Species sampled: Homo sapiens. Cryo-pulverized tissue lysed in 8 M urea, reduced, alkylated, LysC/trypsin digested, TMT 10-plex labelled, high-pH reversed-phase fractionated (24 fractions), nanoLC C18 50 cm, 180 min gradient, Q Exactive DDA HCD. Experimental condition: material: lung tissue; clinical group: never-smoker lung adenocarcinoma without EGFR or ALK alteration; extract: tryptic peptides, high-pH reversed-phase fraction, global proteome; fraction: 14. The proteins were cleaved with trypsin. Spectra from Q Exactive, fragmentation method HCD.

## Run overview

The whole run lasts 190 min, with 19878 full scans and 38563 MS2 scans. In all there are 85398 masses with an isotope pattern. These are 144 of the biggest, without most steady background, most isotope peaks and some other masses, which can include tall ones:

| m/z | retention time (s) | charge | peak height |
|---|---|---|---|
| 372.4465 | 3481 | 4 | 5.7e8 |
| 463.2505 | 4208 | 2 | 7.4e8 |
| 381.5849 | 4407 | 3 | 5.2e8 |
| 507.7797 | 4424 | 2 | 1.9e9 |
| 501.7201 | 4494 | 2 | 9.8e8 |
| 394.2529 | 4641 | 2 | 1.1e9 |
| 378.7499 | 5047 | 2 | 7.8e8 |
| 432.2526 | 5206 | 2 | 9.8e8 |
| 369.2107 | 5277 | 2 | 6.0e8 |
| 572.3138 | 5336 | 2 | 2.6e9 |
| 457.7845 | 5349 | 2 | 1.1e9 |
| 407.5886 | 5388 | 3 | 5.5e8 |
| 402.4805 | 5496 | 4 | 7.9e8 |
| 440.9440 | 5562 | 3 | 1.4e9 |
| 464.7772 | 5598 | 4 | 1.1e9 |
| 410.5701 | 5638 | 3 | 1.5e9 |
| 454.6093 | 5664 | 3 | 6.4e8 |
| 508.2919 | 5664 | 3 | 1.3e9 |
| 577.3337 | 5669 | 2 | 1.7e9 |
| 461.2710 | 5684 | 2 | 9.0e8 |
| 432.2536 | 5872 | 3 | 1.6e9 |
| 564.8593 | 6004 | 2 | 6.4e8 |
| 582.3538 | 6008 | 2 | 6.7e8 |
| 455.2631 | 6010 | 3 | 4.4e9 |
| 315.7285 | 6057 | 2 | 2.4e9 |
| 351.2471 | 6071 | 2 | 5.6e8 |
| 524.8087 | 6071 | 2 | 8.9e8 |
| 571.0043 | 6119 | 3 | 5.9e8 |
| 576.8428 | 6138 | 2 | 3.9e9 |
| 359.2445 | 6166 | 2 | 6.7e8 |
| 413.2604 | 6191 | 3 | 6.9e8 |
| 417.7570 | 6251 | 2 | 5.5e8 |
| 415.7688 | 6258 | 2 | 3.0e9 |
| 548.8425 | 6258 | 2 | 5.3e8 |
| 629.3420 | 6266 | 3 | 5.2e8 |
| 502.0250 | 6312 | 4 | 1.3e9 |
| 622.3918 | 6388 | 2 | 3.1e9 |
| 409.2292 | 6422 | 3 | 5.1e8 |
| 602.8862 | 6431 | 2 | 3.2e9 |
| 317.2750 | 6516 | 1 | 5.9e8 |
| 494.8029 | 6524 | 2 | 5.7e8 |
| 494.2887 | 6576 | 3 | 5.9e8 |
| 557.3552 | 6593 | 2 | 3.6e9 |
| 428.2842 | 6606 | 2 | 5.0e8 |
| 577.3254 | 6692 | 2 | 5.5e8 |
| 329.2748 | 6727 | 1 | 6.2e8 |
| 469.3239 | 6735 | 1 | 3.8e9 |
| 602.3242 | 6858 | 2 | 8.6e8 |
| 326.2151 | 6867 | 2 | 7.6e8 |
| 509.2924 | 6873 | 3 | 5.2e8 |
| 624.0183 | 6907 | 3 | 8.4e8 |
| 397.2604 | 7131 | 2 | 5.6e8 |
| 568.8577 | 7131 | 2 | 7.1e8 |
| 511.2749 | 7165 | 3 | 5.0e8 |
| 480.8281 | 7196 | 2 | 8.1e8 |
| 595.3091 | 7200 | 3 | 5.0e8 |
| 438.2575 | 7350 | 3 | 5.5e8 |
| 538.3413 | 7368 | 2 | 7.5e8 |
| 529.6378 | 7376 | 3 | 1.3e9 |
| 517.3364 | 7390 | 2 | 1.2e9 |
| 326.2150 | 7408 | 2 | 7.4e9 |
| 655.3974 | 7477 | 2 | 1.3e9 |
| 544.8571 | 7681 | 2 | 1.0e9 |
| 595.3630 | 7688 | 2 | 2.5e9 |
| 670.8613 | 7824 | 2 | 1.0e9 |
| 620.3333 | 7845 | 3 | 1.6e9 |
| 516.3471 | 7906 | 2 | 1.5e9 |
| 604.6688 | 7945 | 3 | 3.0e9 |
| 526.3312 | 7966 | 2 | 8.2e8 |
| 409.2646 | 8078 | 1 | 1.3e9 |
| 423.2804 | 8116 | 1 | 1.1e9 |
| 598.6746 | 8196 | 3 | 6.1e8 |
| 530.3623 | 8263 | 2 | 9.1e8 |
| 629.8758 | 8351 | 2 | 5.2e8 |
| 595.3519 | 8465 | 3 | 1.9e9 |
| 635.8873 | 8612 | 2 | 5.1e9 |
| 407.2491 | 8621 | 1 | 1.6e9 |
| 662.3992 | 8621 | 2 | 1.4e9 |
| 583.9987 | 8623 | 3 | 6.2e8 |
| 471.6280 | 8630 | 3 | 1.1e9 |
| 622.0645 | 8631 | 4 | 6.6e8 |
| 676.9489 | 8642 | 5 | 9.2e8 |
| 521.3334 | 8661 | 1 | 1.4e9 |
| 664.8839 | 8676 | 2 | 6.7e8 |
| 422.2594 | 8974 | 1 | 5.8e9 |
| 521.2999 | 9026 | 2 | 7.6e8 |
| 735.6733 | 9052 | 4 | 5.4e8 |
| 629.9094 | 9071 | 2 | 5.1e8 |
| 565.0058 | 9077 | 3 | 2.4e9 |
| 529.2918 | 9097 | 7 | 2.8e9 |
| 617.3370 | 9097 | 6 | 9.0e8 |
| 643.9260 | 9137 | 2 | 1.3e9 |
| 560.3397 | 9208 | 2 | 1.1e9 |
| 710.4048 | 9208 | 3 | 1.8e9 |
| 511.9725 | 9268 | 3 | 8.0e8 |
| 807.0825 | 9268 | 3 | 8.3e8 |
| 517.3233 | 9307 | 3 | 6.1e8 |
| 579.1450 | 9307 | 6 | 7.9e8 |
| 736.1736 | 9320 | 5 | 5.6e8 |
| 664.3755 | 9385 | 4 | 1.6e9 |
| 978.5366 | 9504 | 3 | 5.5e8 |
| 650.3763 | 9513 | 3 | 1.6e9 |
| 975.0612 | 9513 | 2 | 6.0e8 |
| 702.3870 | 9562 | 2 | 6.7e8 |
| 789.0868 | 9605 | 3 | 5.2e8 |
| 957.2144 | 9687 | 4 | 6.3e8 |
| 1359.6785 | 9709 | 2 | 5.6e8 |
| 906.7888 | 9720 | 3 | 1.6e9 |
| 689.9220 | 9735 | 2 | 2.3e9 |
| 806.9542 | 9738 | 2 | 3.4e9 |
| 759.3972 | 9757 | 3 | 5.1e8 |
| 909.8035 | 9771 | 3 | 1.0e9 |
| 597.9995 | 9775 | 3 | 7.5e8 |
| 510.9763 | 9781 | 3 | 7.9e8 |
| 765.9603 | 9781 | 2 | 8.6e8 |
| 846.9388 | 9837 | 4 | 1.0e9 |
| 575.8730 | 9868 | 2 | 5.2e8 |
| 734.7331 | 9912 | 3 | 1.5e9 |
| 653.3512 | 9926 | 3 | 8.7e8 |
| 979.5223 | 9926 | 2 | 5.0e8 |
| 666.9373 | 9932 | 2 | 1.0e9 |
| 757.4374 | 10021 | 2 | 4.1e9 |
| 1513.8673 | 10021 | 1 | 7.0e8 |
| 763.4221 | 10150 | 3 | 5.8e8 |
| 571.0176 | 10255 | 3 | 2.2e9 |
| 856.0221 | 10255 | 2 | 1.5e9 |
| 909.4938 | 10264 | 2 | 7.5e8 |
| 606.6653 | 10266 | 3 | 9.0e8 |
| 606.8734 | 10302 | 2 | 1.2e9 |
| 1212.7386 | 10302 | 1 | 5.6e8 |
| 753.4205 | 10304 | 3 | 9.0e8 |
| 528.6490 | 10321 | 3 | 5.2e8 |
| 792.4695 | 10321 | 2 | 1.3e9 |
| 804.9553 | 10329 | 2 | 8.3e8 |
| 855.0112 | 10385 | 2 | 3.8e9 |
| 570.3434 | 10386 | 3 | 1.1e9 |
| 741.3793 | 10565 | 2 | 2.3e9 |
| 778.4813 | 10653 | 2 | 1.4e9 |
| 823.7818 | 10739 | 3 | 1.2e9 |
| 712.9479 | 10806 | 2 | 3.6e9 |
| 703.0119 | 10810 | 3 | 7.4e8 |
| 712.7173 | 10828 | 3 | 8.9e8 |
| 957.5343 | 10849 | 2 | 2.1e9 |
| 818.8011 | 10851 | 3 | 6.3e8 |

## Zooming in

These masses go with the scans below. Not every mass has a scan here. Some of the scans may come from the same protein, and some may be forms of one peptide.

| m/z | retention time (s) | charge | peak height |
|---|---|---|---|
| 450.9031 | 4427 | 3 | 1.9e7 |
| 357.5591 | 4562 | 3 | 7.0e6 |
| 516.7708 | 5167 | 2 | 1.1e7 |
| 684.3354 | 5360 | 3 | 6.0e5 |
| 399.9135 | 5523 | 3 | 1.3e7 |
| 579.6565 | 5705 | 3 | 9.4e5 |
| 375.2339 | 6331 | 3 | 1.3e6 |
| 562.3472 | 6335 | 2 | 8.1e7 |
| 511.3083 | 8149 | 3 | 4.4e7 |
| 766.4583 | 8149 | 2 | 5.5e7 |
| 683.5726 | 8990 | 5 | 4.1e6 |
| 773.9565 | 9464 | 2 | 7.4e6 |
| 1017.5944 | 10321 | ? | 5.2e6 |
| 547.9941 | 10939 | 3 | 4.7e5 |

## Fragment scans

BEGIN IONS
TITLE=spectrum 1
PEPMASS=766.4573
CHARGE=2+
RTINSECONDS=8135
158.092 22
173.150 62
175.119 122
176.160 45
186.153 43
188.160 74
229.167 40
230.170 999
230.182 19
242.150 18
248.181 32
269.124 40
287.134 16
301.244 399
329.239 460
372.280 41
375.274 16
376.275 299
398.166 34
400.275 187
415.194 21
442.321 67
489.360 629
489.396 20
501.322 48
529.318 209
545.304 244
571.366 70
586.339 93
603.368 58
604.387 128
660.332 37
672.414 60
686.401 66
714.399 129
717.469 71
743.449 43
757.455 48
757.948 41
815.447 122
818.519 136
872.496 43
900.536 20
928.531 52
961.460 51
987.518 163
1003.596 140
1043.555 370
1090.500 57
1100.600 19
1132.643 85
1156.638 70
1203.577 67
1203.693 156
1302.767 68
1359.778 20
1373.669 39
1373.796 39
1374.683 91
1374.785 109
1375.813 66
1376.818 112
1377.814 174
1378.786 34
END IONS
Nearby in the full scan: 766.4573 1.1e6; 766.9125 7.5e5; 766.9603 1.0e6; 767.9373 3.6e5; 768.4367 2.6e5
Rank 1: (tmt)-VAEGQTLDLK(tmt) (almost certain)
From: Basement membrane-specific heparan sulfate proteoglycan core protein (HSPG2, P98160)
Assignments: cleaved tag = 230.17 | GQT-H2O internal = 269.12 | GQT internal = 287.13 | a1 = 301.24 | b1 = 329.24 | a2 = 372.28 | y1 = 376.28 | b2 = 400.28 | y2 = 489.36 | a3 = 501.32 | b3 = 529.32 | b4 = 586.34 | y3 = 604.39 | a5 = 686.40 | b5 = 714.40 | y4 = 717.47 | parent-H2O++ = 757.46 | parent-NH3++ = 757.95 | b6 = 815.45 | y5 = 818.52 | a7 = 900.54 | b7 = 928.53 | y7 = 1003.60 | b8 = 1043.56 | y8 = 1132.64 | b9 = 1156.64

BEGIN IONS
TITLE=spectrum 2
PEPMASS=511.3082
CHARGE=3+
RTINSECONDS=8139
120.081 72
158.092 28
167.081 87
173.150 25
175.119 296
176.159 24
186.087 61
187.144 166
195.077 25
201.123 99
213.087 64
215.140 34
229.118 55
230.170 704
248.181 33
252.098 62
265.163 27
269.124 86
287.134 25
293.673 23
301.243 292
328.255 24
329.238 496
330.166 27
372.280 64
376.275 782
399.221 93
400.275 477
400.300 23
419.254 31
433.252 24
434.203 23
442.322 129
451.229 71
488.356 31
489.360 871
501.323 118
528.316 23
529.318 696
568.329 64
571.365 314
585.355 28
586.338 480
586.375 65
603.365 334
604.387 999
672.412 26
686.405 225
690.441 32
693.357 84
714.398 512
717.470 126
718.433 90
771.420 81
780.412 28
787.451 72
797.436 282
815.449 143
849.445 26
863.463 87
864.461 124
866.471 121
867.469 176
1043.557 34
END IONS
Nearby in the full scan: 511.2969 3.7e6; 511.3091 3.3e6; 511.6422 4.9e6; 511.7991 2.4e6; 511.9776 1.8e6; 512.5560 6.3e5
The same neutral mass as scan 1, at another charge and at about the same time. Recurring here: that scan's b4, b5, b6, b8, y1, y2, y3 and y4.
Rank 1: (tmt)-VAEGQTLDLK(tmt) (almost certain)
From: Basement membrane-specific heparan sulfate proteoglycan core protein (HSPG2, P98160)
Assignments: GQ-CO internal = 158.09 | GQ internal = 186.09 | TL-CO internal = 187.14 | LD-CO internal = 201.12 | TL internal = 215.14 | LD internal = 229.12 | cleaved tag = 230.17 | GQT-H2O internal = 269.12 | GQT internal = 287.13 | a1 = 301.24 | b1 = 329.24 | TLD internal = 330.17 | a2 = 372.28 | y1 = 376.28 | b2 = 400.28 | y2 = 489.36 | a3 = 501.32 | b3 = 529.32 | b4-H2O = 568.33 | b4 = 586.34 | y3-H2O = 586.38 | y3 = 604.39 | a5 = 686.41 | b5 = 714.40 | y4 = 717.47 | a6 = 787.45 | b6-H2O = 797.44 | b6 = 815.45 | b8 = 1043.56

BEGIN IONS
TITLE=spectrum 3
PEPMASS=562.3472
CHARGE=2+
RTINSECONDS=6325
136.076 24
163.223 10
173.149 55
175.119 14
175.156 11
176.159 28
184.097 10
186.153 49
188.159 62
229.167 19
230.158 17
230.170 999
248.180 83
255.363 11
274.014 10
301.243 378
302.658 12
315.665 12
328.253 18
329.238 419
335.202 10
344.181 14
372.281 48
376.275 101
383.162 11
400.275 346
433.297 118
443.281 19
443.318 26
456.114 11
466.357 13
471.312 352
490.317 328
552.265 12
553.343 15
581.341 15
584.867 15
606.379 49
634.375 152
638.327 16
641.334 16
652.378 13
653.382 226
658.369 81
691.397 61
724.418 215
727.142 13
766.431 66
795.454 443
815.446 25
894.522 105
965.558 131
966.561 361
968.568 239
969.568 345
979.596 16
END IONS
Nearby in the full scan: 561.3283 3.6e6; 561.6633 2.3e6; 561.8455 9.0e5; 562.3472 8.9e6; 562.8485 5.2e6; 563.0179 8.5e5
Rank 1: (tmt)-VAAYGGK(tmt) (almost certain)
From: Basement membrane-specific heparan sulfate proteoglycan core protein (HSPG2, P98160)
Assignments: Y immonium = 136.08 | cleaved tag = 230.17 | a1 = 301.24 | b1 = 329.24 | a2 = 372.28 | y1 = 376.28 | b2 = 400.28 | y2 = 433.30 | a3 = 443.32 | b3 = 471.31 | y3 = 490.32 | parent-H2O++ = 553.34 | a4 = 606.38 | b4 = 634.38 | y4 = 653.38 | b5 = 691.40 | y5 = 724.42 | y6 = 795.45

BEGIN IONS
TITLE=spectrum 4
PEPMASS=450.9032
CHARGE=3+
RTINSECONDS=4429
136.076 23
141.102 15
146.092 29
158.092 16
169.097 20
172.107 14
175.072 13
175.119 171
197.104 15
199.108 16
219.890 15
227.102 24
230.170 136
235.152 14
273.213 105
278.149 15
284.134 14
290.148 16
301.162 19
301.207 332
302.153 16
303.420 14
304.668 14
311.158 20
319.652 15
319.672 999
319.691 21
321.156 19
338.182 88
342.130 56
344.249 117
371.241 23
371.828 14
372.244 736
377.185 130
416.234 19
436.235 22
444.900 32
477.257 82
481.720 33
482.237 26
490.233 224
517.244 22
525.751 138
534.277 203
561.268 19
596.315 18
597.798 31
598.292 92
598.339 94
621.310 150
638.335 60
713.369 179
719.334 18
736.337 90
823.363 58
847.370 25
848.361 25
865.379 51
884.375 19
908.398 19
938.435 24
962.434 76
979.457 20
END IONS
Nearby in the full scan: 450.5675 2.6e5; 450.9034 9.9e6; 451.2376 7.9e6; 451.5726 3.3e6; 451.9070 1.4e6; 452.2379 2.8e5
Rank 1: (tmt)-AAPEDSGRYR (almost certain)
From: Basement membrane-specific heparan sulfate proteoglycan core protein (HSPG2, P98160)
Assignments: Y immonium = 136.08 | AP-CO internal = 141.10 | y1-NH3 = 158.09 | AP internal = 169.10 | y1 = 175.12 | PE-CO internal = 199.11 | PE internal = 227.10 | cleaved tag = 230.17 | a1 = 273.21 | SGR internal = 301.16 | b1 = 301.21 | y5-NH3++ = 311.16 | y5++ = 319.67 | y2-NH3 = 321.16 | y2 = 338.18 | PED internal = 342.13 | a2 = 344.25 | b2 = 372.24 | y6++ = 377.19 | parent-H2O+++ = 444.90 | y3-NH3 = 477.26 | y8-NH3++ = 481.72 | y8++ = 490.23 | y9++ = 525.75 | y4-NH3 = 534.28 | b4 = 598.34 | y5-NH3 = 621.31 | y5 = 638.34 | b5 = 713.37 | y6-NH3 = 736.34 | y7-NH3 = 865.38 | y8-NH3 = 962.43 | y8 = 979.46

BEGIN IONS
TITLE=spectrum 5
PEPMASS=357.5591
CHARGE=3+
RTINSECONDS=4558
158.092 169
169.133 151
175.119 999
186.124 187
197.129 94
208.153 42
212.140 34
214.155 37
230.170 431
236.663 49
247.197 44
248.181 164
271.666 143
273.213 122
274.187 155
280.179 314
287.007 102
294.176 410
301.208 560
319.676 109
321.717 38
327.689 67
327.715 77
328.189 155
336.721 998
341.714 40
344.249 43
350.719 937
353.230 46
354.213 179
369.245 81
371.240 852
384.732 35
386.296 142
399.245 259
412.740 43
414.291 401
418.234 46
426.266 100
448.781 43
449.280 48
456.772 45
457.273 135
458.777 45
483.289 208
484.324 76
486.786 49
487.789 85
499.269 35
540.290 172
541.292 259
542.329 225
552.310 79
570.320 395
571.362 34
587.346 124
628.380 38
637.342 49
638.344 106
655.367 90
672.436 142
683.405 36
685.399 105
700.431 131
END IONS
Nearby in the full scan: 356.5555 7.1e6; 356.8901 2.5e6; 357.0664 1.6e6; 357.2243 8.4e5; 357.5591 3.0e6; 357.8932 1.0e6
Rank 1: (tmt)-RGGSLPVR (almost certain)
From: Basement membrane-specific heparan sulfate proteoglycan core protein (HSPG2, P98160)
Assignments: y1-NH3 = 158.09 | PV-CO internal = 169.13 | y1 = 175.12 | y3++ = 186.12 | PV internal = 197.13 | cleaved tag = 230.17 | y2 = 274.19 | b4++ = 294.18 | b5-H2O++ = 341.71 | b5++ = 350.72 | y3-H2O = 353.23 | y3-NH3 = 354.21 | y3 = 371.24 | b6++ = 399.25 | b2-NH3 = 426.27 | b7++ = 448.78 | b7++ M+1 = 449.28 | b3-NH3 = 483.29 | y4 = 484.32 | b4-NH3 = 570.32 | y5 = 571.36 | b4 = 587.35 | y6 = 628.38 | a5 = 672.44 | b5-NH3 = 683.41 | y7 = 685.40 | b5 = 700.43

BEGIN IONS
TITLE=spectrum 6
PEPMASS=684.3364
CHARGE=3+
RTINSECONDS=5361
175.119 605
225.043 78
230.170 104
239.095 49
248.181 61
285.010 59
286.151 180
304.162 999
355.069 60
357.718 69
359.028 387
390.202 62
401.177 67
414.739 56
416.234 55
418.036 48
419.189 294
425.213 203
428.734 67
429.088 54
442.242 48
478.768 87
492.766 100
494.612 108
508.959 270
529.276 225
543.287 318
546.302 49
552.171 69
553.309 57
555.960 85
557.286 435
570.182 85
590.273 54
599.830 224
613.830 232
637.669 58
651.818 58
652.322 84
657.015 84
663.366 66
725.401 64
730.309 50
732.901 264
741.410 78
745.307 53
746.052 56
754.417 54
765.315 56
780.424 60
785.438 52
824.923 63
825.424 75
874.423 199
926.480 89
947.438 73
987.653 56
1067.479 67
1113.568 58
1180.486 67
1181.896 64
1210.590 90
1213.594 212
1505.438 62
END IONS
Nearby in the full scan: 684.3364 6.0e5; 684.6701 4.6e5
Rank 1: (tmt)-C(cam)RPVNQEIVRC(triox)DER (highly likely)
From: Basement membrane-specific heparan sulfate proteoglycan core protein (HSPG2, P98160)
Assignments: y1 = 175.12 | cleaved tag = 230.17 | y2-H2O = 286.15 | y2 = 304.16 | b1 = 390.20 | y3-H2O = 401.18 | y3 = 419.19 | b5++ = 428.73 | b6++ = 492.77 | b2-NH3 = 529.28 | b2 = 546.30 | y4-H2O = 552.17 | b7++ = 557.29 | y4 = 570.18 | b8++ = 613.83 | b9++ = 663.37 | b4-NH3 = 725.40 | b10-NH3++ = 732.90 | b10++ = 741.41 | b12++ = 874.42 | y8 = 1067.48 | b7 = 1113.57

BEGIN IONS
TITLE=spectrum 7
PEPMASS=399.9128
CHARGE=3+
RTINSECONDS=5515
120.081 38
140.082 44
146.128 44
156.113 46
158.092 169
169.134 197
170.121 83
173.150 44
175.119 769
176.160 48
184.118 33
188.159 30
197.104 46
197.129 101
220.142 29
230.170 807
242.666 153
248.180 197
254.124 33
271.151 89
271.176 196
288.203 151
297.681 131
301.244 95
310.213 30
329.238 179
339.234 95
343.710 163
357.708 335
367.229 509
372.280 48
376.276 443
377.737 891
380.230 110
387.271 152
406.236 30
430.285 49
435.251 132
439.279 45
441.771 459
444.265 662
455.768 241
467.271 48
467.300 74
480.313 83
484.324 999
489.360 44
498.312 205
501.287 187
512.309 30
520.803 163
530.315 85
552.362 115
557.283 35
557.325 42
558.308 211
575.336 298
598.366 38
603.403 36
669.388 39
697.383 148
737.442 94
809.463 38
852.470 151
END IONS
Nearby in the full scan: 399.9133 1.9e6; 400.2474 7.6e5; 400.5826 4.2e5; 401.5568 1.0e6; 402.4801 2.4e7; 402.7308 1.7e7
Rank 1: (tmt)-VN(deam)GGRPVLR (almost certain)
From: Basement membrane-specific heparan sulfate proteoglycan core protein (HSPG2, P98160)
Assignments: y1-NH3 = 158.09 | PV-CO internal = 169.13 | y1 = 175.12 | PV internal = 197.13 | cleaved tag = 230.17 | y4++ = 242.67 | GGR internal = 271.15 | y2-NH3 = 271.18 | y2 = 288.20 | a1 = 301.24 | PVL internal = 310.21 | b1 = 329.24 | b5++ = 357.71 | y7++ = 377.74 | y3 = 387.27 | b6++ = 406.24 | y8++ = 435.25 | b2 = 444.27 | b7++ = 455.77 | y4-NH3 = 467.30 | y4 = 484.32 | b3 = 501.29 | b8++ = 512.31 | a4 = 530.32 | b4 = 558.31 | b5-NH3 = 697.38 | y7-NH3 = 737.44 | y8-NH3 = 852.47

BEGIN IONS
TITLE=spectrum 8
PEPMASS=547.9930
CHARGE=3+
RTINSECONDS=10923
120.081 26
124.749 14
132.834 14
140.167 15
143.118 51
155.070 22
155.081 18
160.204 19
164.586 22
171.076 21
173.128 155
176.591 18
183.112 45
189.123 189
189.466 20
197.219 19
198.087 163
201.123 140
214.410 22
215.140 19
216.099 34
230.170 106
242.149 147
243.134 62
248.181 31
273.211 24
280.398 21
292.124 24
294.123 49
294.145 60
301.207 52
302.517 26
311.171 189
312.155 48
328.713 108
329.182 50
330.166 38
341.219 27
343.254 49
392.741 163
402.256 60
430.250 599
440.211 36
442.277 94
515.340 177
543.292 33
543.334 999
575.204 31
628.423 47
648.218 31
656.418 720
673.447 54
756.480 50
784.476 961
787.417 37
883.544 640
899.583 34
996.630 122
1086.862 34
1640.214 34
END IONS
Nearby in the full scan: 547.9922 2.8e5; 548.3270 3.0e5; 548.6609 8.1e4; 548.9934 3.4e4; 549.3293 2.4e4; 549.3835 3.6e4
Rank 1: (tmt)-AELLQVLQSLEAV (almost certain)
From: Basement membrane-specific heparan sulfate proteoglycan core protein (HSPG2, P98160)
Assignments: SL-CO internal = 173.13 | SL-H2O internal = 183.11 | y2 = 189.12 | QS-H2O internal = 198.09 | SL internal = 201.12 | EL-CO internal = 215.14 | QS internal = 216.10 | cleaved tag = 230.17 | LQ internal = 242.15 | EL internal = 243.13 | a1 = 273.21 | b1 = 301.21 | LQS-H2O internal = 311.17 | SLE-H2O internal = 312.16 | LQS internal = 329.18 | SLE internal = 330.17 | LQV internal = 341.22 | a2 = 402.26 | b2 = 430.25 | a3 = 515.34 | b3 = 543.33 | a4 = 628.42 | b4 = 656.42 | a5 = 756.48 | b5 = 784.48 | b6 = 883.54 | b7 = 996.63

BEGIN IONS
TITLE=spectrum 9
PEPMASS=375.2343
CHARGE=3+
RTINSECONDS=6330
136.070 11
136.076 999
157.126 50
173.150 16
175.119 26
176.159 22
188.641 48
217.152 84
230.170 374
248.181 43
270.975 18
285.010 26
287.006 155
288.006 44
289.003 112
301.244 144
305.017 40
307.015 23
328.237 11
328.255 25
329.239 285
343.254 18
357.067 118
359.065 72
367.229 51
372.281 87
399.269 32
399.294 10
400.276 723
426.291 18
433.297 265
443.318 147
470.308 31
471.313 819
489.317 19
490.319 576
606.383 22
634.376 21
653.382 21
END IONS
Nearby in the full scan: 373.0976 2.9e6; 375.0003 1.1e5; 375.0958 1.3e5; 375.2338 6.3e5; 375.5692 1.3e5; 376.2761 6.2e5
The same neutral mass as scan 3, at another charge and at about the same time. Shared peaks include that scan's b1, b2, b3, b4, y2, y3 and y4.
Rank 1: (tmt)-VAAYGGK(tmt) (highly likely)
From: Basement membrane-specific heparan sulfate proteoglycan core protein (HSPG2, P98160)
Assignments: Y immonium = 136.08 | y1++ = 188.64 | y2++ = 217.15 | cleaved tag = 230.17 | a1 = 301.24 | b1 = 329.24 | a2 = 372.28 | b2 = 400.28 | y2 = 433.30 | a3 = 443.32 | b3 = 471.31 | y3 = 490.32 | a4 = 606.38 | b4 = 634.38 | y4 = 653.38

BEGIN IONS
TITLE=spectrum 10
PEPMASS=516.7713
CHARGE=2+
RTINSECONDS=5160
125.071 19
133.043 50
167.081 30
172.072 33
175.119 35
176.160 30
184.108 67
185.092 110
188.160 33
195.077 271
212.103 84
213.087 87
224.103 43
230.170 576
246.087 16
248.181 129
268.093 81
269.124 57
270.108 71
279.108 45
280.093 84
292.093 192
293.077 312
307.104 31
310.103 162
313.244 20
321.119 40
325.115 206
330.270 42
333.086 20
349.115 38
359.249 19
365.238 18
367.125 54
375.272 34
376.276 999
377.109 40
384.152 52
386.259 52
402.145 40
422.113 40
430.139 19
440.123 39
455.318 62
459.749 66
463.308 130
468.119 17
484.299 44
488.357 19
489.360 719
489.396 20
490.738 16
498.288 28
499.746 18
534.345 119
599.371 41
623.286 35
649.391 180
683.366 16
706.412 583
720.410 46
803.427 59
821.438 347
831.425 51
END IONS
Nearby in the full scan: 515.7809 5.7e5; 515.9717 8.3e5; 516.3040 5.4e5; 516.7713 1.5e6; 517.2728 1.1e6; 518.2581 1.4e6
Rank 1: NPDGC(cam)LK(tmt) (almost certain)
From: Basement membrane-specific heparan sulfate proteoglycan core protein (HSPG2, P98160)
Assignments: C(cam) immonium = 133.04 | a2 = 184.11 | PD-CO internal = 185.09 | b2-NH3 = 195.08 | b2 = 212.10 | PD internal = 213.09 | cleaved tag = 230.17 | PDG internal = 270.11 | b3-NH3 = 310.10 | DGC(cam) internal = 333.09 | y1-NH3 = 359.25 | b4-NH3 = 367.13 | y1 = 376.28 | b4 = 384.15 | PDGC(cam) internal = 430.14 | y6++ = 459.75 | y2 = 489.36 | y3 = 649.39 | y4 = 706.41 | y5-H2O = 803.43 | y5 = 821.44

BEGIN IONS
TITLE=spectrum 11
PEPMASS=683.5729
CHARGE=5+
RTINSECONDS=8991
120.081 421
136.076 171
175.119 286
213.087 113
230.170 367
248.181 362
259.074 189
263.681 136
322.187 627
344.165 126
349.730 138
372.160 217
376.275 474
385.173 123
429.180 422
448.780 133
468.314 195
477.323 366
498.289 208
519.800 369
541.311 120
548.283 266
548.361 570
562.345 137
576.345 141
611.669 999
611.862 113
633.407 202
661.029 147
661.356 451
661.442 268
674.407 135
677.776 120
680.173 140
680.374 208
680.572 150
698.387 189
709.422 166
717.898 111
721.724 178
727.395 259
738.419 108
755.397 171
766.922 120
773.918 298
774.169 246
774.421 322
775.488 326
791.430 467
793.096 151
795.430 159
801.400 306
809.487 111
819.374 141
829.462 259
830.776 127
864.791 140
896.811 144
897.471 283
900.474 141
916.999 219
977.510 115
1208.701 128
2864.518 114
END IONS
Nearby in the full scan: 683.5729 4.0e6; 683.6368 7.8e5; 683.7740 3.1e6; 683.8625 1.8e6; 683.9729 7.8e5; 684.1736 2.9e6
Rank 1: (tmt)-RVPGSPTNLANRQPDFISFGLVGGRPEFR (almost certain)
From: Basement membrane-specific heparan sulfate proteoglycan core protein (HSPG2, P98160)
Assignments: F immonium = 120.08 | y1 = 175.12 | PD internal = 213.09 | cleaved tag = 230.17 | y2 = 322.19 | b2-NH3 = 468.31 | b12+++ = 498.29 | b8++ = 519.80 | y4 = 548.28 | b9++ = 576.35 | b15+++ = 611.67 | b10++ = 611.86 | y12++ = 661.36 | parent-NH3^5 = 680.17 | parent-NH3^5 M+1 = 680.37 | parent-NH3^5 M+2 = 680.57 | b17+++ = 698.39 | b5-NH3 = 709.42 | y13++ = 717.90 | b18+++ = 727.40 | b12-NH3++ = 738.42 | y14++ = 791.43 | b20+++ = 795.43 | y7-NH3 = 801.40 | y22+++ = 830.78 | y24+++ = 896.81 | y16++ = 897.47 | y8-NH3 = 900.47 | b15++ = 917.00

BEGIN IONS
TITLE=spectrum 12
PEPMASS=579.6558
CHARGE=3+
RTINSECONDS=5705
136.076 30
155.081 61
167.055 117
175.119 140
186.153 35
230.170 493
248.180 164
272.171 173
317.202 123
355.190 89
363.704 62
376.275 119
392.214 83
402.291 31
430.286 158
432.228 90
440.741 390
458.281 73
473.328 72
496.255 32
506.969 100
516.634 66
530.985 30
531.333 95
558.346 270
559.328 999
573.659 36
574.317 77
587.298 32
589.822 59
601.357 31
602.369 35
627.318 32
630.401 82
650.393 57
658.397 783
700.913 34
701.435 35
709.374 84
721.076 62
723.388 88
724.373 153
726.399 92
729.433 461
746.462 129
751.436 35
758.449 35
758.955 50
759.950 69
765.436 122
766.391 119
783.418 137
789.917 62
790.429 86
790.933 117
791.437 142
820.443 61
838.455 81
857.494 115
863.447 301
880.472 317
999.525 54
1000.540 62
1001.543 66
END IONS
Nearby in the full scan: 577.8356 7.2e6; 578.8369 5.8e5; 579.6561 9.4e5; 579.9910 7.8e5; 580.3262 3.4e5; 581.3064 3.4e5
Rank 1: (tmt)-SLEVAQPGPSNRPR (almost certain)
From: Basement membrane-specific heparan sulfate proteoglycan core protein (HSPG2, P98160)
Assignments: PG internal = 155.08 | y1 = 175.12 | cleaved tag = 230.17 | y2 = 272.17 | b1 = 317.20 | y6-NH3++ = 355.19 | y6++ = 363.70 | y7++ = 392.21 | a2 = 402.29 | b2 = 430.29 | y8-NH3++ = 432.23 | y8++ = 440.74 | y9-NH3++ = 496.26 | a3 = 531.33 | b3 = 559.33 | parent-H2O+++ = 573.66 | y11++ = 589.82 | a4 = 630.40 | b4 = 658.40 | a5 = 701.44 | y6-NH3 = 709.37 | y6 = 726.40 | b5 = 729.43 | y7-NH3 = 766.39 | y7 = 783.42 | b6 = 857.49 | y8-NH3 = 863.45 | y8 = 880.47

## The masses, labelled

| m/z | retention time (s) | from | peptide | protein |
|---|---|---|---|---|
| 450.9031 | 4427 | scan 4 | (tmt)-AAPEDSGRYR | HSPG2 |
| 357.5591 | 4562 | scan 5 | (tmt)-RGGSLPVR | HSPG2 |
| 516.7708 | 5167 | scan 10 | NPDGC(cam)LK(tmt) | HSPG2 |
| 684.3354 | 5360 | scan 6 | (tmt)-C(cam)RPVNQEIVRC(triox)DER | HSPG2 |
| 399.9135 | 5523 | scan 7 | (tmt)-VN(deam)GGRPVLR | HSPG2 |
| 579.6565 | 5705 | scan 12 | (tmt)-SLEVAQPGPSNRPR | HSPG2 |
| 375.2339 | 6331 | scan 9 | (tmt)-VAAYGGK(tmt) | HSPG2 |
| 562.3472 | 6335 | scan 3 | (tmt)-VAAYGGK(tmt) | HSPG2 |
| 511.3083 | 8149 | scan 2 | (tmt)-VAEGQTLDLK(tmt) | HSPG2 |
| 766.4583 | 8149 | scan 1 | (tmt)-VAEGQTLDLK(tmt) | HSPG2 |
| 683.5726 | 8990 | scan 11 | (tmt)-RVPGSPTNLANRQPDFISFGLVGGRPEFR | HSPG2 |
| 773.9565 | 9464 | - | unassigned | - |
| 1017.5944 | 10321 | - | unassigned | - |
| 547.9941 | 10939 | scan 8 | (tmt)-AELLQVLQSLEAV | HSPG2 |

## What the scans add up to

- Scans 1, 2, 3, 4, 5, 6, 7, 8, 9, 10, 11 and 12: 10 peptides of Basement membrane-specific heparan sulfate proteoglycan core protein (HSPG2, P98160). These scans cover residues 680-692, 869-882, 917-923, 1408-1414, 1510-1523, 2377-2384, 2838-2847, 3355-3364, 3708-3736 and 4029-4037 of its 4391 residues.